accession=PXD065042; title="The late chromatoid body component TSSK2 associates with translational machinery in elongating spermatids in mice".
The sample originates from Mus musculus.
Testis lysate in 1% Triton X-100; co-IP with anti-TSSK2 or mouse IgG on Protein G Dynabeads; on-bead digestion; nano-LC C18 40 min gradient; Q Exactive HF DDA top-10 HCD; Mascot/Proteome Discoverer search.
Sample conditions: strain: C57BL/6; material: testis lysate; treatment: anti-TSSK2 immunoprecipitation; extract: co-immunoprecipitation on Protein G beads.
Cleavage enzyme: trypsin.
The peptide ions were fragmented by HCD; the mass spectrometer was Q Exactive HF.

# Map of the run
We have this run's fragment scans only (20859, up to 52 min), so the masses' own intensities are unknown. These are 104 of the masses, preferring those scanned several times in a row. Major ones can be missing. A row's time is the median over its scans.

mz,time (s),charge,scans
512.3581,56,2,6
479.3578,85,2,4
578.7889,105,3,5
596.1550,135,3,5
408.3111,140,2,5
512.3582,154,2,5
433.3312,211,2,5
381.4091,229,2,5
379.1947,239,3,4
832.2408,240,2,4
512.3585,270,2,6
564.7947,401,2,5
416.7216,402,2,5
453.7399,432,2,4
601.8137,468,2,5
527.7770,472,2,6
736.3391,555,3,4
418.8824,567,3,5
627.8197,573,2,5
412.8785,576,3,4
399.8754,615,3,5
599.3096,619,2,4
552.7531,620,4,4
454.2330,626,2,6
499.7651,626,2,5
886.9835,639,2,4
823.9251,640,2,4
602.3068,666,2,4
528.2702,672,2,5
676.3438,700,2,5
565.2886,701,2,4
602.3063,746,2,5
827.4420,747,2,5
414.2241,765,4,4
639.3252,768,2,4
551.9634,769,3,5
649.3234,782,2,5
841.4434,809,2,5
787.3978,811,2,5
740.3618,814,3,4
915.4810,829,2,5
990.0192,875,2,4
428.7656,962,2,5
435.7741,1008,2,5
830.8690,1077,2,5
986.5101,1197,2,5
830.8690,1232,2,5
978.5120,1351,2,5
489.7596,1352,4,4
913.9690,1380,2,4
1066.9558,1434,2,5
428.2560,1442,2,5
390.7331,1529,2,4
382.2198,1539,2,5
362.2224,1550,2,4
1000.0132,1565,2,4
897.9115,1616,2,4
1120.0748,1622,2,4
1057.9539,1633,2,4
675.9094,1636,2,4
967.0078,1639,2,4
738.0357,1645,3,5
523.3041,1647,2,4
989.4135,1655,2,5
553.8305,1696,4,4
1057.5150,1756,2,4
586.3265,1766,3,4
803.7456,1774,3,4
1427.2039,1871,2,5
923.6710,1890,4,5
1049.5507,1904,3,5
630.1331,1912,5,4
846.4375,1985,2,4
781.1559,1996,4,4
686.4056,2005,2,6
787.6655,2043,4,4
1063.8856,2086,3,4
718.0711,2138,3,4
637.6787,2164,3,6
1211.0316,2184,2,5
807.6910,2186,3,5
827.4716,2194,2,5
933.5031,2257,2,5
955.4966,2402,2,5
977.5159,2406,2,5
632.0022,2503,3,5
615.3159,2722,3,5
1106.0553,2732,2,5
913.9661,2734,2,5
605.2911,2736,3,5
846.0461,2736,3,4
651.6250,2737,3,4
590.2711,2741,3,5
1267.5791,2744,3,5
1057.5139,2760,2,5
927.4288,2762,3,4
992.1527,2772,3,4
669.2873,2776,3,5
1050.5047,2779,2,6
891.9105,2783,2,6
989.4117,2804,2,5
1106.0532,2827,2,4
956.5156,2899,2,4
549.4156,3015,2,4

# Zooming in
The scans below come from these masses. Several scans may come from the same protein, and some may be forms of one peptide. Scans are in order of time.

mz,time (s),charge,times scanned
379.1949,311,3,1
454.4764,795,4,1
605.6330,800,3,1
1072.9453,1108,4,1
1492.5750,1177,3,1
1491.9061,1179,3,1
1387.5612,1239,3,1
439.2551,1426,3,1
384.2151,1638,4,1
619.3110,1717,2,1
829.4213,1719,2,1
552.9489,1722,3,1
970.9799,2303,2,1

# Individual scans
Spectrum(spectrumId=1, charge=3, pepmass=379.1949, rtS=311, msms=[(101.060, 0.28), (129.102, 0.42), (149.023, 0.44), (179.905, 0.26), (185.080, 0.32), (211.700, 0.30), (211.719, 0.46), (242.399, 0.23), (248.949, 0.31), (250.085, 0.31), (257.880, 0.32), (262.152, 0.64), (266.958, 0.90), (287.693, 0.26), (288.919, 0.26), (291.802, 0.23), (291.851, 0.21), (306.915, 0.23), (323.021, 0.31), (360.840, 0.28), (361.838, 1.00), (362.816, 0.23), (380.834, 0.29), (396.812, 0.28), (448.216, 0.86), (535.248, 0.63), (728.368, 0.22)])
Fragment ions:
262.152 y2
448.216 y4
535.248 y5
129.102 b2^2+
728.368 b7-NH3
Proposed sequence: KKQESSGESR (confidence 90%)
From: Eukaryotic translation initiation factor 3 subunit C (Eif3c, Q8R1B4)

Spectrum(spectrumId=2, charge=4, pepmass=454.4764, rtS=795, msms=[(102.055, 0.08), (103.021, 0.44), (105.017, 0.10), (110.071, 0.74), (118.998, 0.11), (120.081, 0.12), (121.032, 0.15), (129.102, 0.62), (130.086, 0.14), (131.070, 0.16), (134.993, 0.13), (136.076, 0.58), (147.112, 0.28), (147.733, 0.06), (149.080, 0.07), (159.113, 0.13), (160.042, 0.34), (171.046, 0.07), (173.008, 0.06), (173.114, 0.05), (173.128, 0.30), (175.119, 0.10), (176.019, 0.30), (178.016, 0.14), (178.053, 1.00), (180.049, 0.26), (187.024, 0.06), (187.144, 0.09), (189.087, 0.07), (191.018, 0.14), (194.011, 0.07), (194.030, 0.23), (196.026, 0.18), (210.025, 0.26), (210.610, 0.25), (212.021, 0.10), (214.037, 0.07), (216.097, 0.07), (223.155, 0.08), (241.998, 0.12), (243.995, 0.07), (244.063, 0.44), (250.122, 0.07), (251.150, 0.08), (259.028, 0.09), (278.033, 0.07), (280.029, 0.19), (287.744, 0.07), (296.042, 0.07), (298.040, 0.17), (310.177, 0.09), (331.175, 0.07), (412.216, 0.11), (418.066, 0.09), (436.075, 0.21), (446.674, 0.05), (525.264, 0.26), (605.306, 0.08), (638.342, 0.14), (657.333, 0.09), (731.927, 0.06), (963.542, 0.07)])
Fragment ions:
147.112 y1
310.177 y2
525.264 y4
638.342 y5
129.102 y1-H2O
130.086 y1-NH3
102.055 Imm-E
110.071 Imm-H
120.081 Imm-F
136.076 Imm-Y
Proposed sequence: KYNRDFESHITNYK (confidence 90%)
From: Eukaryotic translation initiation factor 3 subunit C (Eif3c, Q8R1B4)

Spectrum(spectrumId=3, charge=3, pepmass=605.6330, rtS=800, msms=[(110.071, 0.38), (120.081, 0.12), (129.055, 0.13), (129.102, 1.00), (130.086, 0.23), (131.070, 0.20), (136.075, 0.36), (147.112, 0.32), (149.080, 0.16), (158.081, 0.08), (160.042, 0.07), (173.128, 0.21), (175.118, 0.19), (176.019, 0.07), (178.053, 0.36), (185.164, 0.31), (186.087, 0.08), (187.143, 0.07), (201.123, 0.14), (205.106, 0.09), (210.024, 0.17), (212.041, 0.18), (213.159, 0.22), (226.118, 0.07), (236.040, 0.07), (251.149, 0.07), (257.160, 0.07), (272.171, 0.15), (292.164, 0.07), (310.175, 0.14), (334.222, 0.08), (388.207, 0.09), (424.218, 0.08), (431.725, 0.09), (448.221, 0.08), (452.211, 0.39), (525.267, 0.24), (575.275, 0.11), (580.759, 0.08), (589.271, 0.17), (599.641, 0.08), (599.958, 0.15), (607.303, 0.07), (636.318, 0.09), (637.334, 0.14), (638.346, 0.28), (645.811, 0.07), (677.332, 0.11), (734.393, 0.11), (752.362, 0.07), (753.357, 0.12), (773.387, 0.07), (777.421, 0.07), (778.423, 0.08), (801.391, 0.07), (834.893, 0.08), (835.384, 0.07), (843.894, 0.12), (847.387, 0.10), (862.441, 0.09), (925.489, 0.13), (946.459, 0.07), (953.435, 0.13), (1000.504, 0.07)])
The same neutral mass as scan 2, at another charge and at about the same time. The peaks in common include scan 2's y1, y2, y4 and y5.
Fragment ions:
147.112 y1
310.175 y2
424.218 y3
525.267 y4
638.346 y5
388.207 y6^2+
862.441 y7
431.725 y7^2+
843.894 y13^2+
292.164 b2
677.332 b5
953.435 b7
589.271 b9^2+
645.811 b10^2+
753.357 b12^2+
834.893 b13^2+
129.102 y1-H2O
130.086 y1-NH3
835.384 y13-NH3^2+
580.759 b9-NH3^2+
599.958 precursor-NH3^3+
110.071 Imm-H
120.081 Imm-F
136.075 Imm-Y
Proposed sequence: KYNRDFESHITNYK (confidence 99%)
From: Eukaryotic translation initiation factor 3 subunit C (Eif3c, Q8R1B4)

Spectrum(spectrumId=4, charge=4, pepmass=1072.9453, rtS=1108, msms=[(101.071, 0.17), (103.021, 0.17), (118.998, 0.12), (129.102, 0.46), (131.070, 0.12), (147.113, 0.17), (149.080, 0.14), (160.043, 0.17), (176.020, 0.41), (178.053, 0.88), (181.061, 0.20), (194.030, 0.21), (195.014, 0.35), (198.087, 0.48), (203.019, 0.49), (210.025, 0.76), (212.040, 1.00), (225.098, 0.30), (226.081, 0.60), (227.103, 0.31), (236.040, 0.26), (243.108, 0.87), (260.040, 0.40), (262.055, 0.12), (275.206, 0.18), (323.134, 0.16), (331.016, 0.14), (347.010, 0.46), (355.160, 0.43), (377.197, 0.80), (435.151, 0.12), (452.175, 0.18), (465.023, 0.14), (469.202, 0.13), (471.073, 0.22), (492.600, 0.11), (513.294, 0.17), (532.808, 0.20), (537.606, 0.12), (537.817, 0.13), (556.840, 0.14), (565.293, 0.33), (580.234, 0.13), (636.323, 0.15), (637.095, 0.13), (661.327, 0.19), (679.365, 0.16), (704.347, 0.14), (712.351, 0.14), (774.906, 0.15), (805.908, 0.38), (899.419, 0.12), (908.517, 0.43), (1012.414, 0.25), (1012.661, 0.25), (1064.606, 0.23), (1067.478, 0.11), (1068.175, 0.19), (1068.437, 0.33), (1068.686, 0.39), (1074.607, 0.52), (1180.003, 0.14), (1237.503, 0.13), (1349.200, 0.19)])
Fragment ions:
147.113 y1
275.206 y2
908.517 y8
1064.606 y10
532.808 y10^2+
712.351 y13^2+
1180.003 y22^2+
1237.503 y23^2+
243.108 b2
469.202 b4
129.102 y1-H2O
225.098 b2-H2O
226.081 b2-NH3
323.134 b3-NH3
452.175 b4-NH3
580.234 b5-NH3
101.071 a1
1068.437 precursor-NH3^4+
355.160 int(PEQ)
1068.686 precursor-NH3^4+ M+1
Proposed sequence: QNPEQSADEDAEKNEEDSEGSSDEDEDEDGVGNTTFLKK picked at isotope +1 (confidence 55%)
From: Eukaryotic translation initiation factor 3 subunit C (Eif3c, Q8R1B4), if the peptide is right

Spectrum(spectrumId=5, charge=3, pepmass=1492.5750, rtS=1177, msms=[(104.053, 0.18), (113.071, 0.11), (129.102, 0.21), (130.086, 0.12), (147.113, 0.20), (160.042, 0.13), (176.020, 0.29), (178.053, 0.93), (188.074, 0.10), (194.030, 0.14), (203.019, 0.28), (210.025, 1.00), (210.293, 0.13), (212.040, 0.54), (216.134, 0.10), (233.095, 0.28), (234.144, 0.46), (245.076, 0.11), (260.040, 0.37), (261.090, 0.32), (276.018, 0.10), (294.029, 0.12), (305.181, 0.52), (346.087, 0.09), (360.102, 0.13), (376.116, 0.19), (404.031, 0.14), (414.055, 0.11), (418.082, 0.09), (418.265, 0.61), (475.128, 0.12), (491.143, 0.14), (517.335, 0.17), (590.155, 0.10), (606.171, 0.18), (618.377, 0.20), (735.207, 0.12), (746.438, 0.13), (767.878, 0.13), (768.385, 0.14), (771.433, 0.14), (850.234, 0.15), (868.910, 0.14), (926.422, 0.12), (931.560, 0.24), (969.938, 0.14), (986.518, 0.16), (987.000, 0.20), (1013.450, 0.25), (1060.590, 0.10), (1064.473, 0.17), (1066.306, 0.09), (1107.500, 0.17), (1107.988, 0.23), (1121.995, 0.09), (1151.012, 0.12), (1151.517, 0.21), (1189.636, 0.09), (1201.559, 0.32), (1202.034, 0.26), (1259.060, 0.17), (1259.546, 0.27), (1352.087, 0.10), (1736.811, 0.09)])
Fragment ions:
147.113 y1
234.144 y2
305.181 y3
418.265 y4
517.335 y5
618.377 y6
746.438 y7
931.560 y9
1060.590 y10
1189.636 y11
767.878 y14^2+
1736.811 y16
868.910 y16^2+
926.422 y17^2+
969.938 y18^2+
1013.450 y19^2+
1107.500 y21^2+
1151.012 y22^2+
1259.060 y24^2+
1352.087 y25^2+
261.090 b2
376.116 b3
491.143 b4
606.171 b5
735.207 b6
850.234 b7
1066.306 b9
129.102 y1-H2O
130.086 y1-NH3
216.134 y2-H2O
233.095 a2
245.076 int(ED)
346.087 int(DDD)
360.102 int(EDD)
475.128 int(EDDD)
104.053 Imm-M
768.385 y14^2+ M+1
1151.517 y22^2+ M+1
Proposed sequence: MEDDDEDSEDSEDEEWDTSSTSSDSDSEEEEGKQTVLASK picked at isotope +3 (confidence 99%)
From: Eukaryotic translation initiation factor 3 subunit C (Eif3c, Q8R1B4)

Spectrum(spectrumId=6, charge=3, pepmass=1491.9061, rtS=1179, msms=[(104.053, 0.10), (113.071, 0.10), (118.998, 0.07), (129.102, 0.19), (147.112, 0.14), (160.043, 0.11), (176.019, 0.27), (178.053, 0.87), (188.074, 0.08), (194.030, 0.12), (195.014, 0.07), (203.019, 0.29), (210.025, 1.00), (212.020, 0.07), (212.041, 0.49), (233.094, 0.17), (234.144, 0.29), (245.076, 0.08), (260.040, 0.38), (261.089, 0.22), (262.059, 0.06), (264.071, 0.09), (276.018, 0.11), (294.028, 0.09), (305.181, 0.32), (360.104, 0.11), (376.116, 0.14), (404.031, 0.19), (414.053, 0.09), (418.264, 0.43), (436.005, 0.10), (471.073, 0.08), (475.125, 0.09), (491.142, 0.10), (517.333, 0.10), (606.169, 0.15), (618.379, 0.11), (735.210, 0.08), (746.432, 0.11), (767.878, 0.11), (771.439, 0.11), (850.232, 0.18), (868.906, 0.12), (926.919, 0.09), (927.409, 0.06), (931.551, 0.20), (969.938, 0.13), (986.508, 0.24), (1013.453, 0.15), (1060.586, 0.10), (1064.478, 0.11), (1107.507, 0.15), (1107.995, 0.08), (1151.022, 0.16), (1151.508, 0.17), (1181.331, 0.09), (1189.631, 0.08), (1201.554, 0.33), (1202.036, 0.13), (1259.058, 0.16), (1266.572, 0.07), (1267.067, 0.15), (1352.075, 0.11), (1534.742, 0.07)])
Fragment ions:
147.112 y1
234.144 y2
305.181 y3
418.264 y4
517.333 y5
618.379 y6
746.432 y7
931.551 y9
1060.586 y10
1189.631 y11
1534.742 y14
767.878 y14^2+
868.906 y16^2+
969.938 y18^2+
1013.453 y19^2+
1107.507 y21^2+
1151.022 y22^2+
1259.058 y24^2+
1352.075 y25^2+
261.089 b2
376.116 b3
491.142 b4
606.169 b5
735.210 b6
850.232 b7
1181.331 b10
129.102 y1-H2O
233.094 a2
245.076 int(ED)
360.104 int(EDD)
104.053 Imm-M
Proposed sequence: MEDDDEDSEDSEDEEWDTSSTSSDSDSEEEEGKQTVLASK picked at isotope +1 (confidence 99%)
From: Eukaryotic translation initiation factor 3 subunit C (Eif3c, Q8R1B4)

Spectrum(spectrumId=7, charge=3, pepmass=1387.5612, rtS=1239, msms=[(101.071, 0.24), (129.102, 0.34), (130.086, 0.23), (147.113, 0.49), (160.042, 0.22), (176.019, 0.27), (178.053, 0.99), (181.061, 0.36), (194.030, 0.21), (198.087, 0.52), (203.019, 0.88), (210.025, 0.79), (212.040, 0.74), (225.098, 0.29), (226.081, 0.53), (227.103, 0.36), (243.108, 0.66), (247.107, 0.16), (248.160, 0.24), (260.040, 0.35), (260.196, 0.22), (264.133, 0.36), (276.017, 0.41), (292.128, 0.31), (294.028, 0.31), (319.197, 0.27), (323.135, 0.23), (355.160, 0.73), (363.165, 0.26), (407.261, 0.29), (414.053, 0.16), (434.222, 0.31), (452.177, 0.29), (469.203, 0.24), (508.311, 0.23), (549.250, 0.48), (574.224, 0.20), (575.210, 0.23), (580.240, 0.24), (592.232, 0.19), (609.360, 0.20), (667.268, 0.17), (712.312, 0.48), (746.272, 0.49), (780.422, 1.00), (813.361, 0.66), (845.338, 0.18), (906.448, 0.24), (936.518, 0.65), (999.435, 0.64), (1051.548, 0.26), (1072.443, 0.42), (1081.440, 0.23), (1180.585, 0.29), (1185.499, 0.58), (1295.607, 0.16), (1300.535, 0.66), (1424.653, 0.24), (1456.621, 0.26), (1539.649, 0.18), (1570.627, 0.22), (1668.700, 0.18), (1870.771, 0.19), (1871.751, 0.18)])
Fragment ions:
147.113 y1
260.196 y2
407.261 y3
508.311 y4
609.360 y5
780.422 y7
936.518 y9
1051.548 y10
1180.585 y11
1295.607 y12
1424.653 y13
1870.771 y17
1072.443 y20^2+
243.108 b2
469.203 b4
129.102 y1-H2O
130.086 y1-NH3
225.098 b2-H2O
226.081 b2-NH3
323.135 b3-NH3
452.177 b4-NH3
580.240 b5-NH3
667.268 b6-NH3
101.071 a1
355.160 int(PEQ)
Proposed sequence: QNPEQSADEDAEKNEEDSEGSSDEDEDEDGVGNTTFLK picked at isotope +1 (confidence 85%)
From: Eukaryotic translation initiation factor 3 subunit C (Eif3c, Q8R1B4)

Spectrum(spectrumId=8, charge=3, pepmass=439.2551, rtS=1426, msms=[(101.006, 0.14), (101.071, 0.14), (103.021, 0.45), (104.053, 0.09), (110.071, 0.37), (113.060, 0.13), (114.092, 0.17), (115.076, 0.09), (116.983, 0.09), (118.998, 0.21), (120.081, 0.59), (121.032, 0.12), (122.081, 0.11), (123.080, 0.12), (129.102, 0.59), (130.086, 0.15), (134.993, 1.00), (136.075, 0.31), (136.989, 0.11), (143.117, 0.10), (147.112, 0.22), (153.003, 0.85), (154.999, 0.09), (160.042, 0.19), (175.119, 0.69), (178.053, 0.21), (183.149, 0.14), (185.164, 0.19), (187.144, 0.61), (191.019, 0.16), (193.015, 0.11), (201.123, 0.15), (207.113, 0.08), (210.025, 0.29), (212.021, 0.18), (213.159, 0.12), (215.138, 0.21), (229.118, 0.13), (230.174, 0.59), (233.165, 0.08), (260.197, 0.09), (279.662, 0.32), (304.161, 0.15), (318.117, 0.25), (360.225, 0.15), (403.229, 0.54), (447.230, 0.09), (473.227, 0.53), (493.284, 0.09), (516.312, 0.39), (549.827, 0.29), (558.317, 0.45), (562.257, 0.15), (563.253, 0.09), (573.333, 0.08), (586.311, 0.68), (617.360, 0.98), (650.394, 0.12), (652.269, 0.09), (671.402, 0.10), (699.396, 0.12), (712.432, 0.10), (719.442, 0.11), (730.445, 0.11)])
Fragment ions:
175.119 y1
304.161 y2
403.229 y3
516.312 y4
617.360 y5
730.445 y6
473.227 b4
586.311 b5
699.396 b6
712.432 y6-H2O
120.081 b2-NH3^2+
558.317 a5
671.402 a6
Proposed sequence: VRGC[Carbamidomethyl]ILTLVER (confidence 99%)
From: Eukaryotic translation initiation factor 3 subunit C (Eif3c, Q8R1B4)

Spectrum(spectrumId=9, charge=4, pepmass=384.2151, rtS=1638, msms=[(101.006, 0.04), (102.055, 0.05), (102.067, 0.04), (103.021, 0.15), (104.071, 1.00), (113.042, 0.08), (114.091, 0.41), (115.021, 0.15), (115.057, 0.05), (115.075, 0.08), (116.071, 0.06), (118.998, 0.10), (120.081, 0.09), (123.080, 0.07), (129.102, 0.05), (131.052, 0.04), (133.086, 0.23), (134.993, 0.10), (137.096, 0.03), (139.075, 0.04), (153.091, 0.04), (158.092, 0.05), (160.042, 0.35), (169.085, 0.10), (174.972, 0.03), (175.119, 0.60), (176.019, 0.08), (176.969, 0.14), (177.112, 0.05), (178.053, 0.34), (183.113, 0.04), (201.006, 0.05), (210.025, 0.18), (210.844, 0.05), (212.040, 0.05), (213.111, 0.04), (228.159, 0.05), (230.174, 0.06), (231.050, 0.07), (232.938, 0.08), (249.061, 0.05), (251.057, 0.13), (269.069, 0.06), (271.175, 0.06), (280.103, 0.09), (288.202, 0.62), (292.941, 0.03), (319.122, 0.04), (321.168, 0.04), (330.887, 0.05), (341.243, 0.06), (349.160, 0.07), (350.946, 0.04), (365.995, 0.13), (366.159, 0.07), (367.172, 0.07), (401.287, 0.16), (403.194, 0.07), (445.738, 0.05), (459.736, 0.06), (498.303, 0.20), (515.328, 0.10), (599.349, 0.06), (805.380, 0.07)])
Fragment ions:
175.119 y1
288.202 y2
401.287 y3
515.328 y4
805.380 b6
403.194 b6^2+
459.736 b7^2+
158.092 y1-NH3
271.175 y2-NH3
498.303 y4-NH3
599.349 y5-NH3
102.055 Imm-E
120.081 Imm-F
Proposed sequence: DKRFEELTNLIR (confidence 99%)
From: Eukaryotic translation initiation factor 3 subunit C (Eif3c, Q8R1B4)

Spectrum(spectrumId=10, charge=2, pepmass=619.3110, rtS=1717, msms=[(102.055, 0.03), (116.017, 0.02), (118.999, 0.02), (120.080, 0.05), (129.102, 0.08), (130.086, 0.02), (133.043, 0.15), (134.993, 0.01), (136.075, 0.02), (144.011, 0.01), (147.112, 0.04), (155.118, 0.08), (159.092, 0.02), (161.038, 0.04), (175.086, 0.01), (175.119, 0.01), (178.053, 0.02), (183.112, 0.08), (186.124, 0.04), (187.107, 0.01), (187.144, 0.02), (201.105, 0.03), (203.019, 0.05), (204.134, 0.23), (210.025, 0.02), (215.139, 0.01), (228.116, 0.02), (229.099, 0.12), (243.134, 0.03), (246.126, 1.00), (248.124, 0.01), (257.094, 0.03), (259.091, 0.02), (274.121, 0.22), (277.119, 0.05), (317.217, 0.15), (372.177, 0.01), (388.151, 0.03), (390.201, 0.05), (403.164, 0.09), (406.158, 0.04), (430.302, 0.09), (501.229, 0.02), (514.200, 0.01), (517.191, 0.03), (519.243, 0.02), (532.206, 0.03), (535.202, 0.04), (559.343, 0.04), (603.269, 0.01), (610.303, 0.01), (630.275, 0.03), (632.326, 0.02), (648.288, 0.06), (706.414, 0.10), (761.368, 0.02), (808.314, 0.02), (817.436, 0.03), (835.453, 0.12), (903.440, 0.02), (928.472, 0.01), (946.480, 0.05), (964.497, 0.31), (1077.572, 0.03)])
Fragment ions:
147.112 y1
204.134 y2
317.217 y3
430.302 y4
559.343 y5
706.414 y6
835.453 y7
964.497 y8
1077.572 y9
274.121 b2
403.164 b3
532.206 b4
808.314 b6
129.102 y1-H2O
130.086 y1-NH3
186.124 y2-H2O
187.107 y2-NH3
817.436 y7-H2O
946.480 y8-H2O
514.200 b4-H2O
133.043 a1
246.126 a2
610.303 precursor-H2O^2+
215.139 int(LE-CO)
243.134 int(LE)
259.091 int(EE)
277.119 int(EF)
372.177 int(LEE)
388.151 int(EEF-H2O)
390.201 int(FEL)
406.158 int(EEF)
519.243 int(LEEF)
535.202 int(EEFE)
102.055 Imm-E
120.080 Imm-F
Proposed sequence: C[Carbamidomethyl]LEEFELLGK (confidence 99%)
From: Eukaryotic translation initiation factor 3 subunit C (Eif3c, Q8R1B4)

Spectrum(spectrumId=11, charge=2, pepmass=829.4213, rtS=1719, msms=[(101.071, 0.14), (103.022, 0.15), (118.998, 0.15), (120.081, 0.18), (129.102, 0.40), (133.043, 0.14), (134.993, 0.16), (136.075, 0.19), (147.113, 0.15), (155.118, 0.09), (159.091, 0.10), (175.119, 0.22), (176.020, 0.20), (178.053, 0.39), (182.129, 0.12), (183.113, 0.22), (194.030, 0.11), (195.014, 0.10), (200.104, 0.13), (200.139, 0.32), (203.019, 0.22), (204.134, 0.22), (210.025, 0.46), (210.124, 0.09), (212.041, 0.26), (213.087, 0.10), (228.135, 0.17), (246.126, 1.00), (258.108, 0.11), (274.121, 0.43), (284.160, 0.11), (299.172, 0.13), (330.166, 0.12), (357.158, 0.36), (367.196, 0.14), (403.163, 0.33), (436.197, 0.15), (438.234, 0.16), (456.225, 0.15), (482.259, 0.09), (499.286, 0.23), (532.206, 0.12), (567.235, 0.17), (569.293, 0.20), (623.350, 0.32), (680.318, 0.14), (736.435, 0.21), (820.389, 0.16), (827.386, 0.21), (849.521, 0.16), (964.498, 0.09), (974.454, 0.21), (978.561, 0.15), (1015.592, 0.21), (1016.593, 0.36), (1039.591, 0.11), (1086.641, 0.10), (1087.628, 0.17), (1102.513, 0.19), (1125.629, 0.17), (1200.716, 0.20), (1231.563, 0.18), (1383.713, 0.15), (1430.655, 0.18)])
Fragment ions:
147.113 y1
204.134 y2
367.196 y3
438.234 y4
623.350 y6
736.435 y7
849.521 y8
978.561 y9
1125.629 y10
1383.713 y12
274.121 b2
403.163 b3
532.206 b4
129.102 y1-H2O
133.043 a1
246.126 a2
120.081 Imm-F
136.075 Imm-Y
Proposed sequence: C[Carbamidomethyl]LEEFELLGKAYGK picked at isotope +1 (confidence 99%)
From: Eukaryotic translation initiation factor 3 subunit C (Eif3c, Q8R1B4)

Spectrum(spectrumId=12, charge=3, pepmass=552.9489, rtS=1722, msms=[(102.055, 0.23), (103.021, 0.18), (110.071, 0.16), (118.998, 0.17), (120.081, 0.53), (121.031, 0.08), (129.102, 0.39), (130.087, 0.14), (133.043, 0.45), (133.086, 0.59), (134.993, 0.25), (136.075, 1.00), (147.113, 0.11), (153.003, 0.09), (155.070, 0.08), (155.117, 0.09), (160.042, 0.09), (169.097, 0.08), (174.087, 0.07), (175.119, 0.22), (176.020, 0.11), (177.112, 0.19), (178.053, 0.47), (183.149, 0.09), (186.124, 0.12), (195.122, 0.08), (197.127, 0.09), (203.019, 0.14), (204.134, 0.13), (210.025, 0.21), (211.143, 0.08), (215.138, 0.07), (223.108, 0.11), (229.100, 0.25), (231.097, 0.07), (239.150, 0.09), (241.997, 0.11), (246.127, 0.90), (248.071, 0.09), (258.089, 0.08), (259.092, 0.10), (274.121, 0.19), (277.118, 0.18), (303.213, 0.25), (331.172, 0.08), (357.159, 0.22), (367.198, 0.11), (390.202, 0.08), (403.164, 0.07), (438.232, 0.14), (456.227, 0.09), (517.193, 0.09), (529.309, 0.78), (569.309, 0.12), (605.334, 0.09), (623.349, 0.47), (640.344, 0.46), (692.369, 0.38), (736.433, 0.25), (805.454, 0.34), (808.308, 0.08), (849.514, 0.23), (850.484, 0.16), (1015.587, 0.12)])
Relative to scan 10, this peptide measures about 419.22 Da heavier. Recurring here: that scan's b2, b3, b6, y1 and y2. Shifted by that mass: scan 10's y3 to 736.433 (y7 here), y4 to 849.514 (y8 here).
Fragment ions:
147.113 y1
204.134 y2
367.198 y3
438.232 y4
623.349 y6
736.433 y7
849.514 y8
692.369 y12^2+
274.121 b2
403.164 b3
808.308 b6
129.102 y1-H2O
130.087 y1-NH3
186.124 y2-H2O
133.043 a1
246.127 a2
390.202 int(FEL)
102.055 Imm-E
120.081 Imm-F
136.075 Imm-Y
Proposed sequence: C[Carbamidomethyl]LEEFELLGKAYGK (confidence 99%)
From: Eukaryotic translation initiation factor 3 subunit C (Eif3c, Q8R1B4)

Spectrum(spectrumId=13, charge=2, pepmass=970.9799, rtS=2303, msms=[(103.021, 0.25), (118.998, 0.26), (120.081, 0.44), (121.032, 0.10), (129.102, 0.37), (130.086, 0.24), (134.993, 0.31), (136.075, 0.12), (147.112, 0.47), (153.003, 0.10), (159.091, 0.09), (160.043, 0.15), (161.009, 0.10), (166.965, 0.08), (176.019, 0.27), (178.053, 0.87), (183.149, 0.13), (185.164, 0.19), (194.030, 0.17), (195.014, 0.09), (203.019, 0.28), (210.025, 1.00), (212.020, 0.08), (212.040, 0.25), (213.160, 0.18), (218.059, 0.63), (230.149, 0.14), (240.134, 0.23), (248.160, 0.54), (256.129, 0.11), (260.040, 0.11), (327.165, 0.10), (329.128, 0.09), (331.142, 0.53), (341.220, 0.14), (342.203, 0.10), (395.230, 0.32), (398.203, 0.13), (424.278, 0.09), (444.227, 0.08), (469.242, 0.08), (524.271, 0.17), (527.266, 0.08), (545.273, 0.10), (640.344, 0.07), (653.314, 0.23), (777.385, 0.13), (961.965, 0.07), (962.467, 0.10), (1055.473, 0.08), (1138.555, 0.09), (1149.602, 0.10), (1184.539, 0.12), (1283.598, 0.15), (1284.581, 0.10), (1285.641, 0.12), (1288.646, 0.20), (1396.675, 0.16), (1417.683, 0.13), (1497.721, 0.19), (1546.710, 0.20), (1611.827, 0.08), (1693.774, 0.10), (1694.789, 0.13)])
Fragment ions:
147.112 y1
248.160 y2
395.230 y3
524.271 y4
653.314 y5
1055.473 y8
1184.539 y9
1283.598 y10
1396.675 y11
1497.721 y12
218.059 b2
331.142 b3
444.227 b4
545.273 b5
1288.646 b11
1417.683 b12
1546.710 b13
1693.774 b14
129.102 y1-H2O
130.086 y1-NH3
230.149 y2-H2O
527.266 b5-H2O
640.344 b6-H2O
961.965 precursor-H2O^2+
962.467 precursor-NH3^2+
185.164 int(LV-CO)
213.160 int(LV)
342.203 int(LVE)
120.081 Imm-F
1694.789 b14 M+1
Proposed sequence: GC[Carbamidomethyl]ILTLVERMDEEFTK (confidence 99%)
From: Eukaryotic translation initiation factor 3 subunit C (Eif3c, Q8R1B4)

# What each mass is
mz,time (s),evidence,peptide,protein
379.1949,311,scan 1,KKQESSGESR,Eif3c
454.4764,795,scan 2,KYNRDFESHITNYK,Eif3c
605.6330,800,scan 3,KYNRDFESHITNYK,Eif3c
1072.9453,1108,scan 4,QNPEQSADEDAEKNEEDSEGSSDEDEDEDGVGNTTFLKK picked at isotope +1 (uncertain),"Eif3c, if the peptide is right"
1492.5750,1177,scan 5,MEDDDEDSEDSEDEEWDTSSTSSDSDSEEEEGKQTVLASK picked at isotope +3,Eif3c
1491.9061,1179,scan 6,MEDDDEDSEDSEDEEWDTSSTSSDSDSEEEEGKQTVLASK picked at isotope +1,Eif3c
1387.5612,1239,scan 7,QNPEQSADEDAEKNEEDSEGSSDEDEDEDGVGNTTFLK picked at isotope +1,Eif3c
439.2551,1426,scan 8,VRGC[Carbamidomethyl]ILTLVER,Eif3c
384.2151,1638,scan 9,DKRFEELTNLIR,Eif3c
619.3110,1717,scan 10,C[Carbamidomethyl]LEEFELLGK,Eif3c
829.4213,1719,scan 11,C[Carbamidomethyl]LEEFELLGKAYGK picked at isotope +1,Eif3c
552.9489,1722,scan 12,C[Carbamidomethyl]LEEFELLGKAYGK,Eif3c
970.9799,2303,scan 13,GC[Carbamidomethyl]ILTLVERMDEEFTK,Eif3c

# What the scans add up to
- Scans 1, 2, 3, 5, 6, 7, 8, 9, 10, 11, 12 and 13: 9 peptides of Eukaryotic translation initiation factor 3 subunit C (Eif3c, Q8R1B4). These scans cover residues 54-65, 79-92, 147-208, 214-253 and 438-455 of its 911 residues. Scan 4 may belong here too.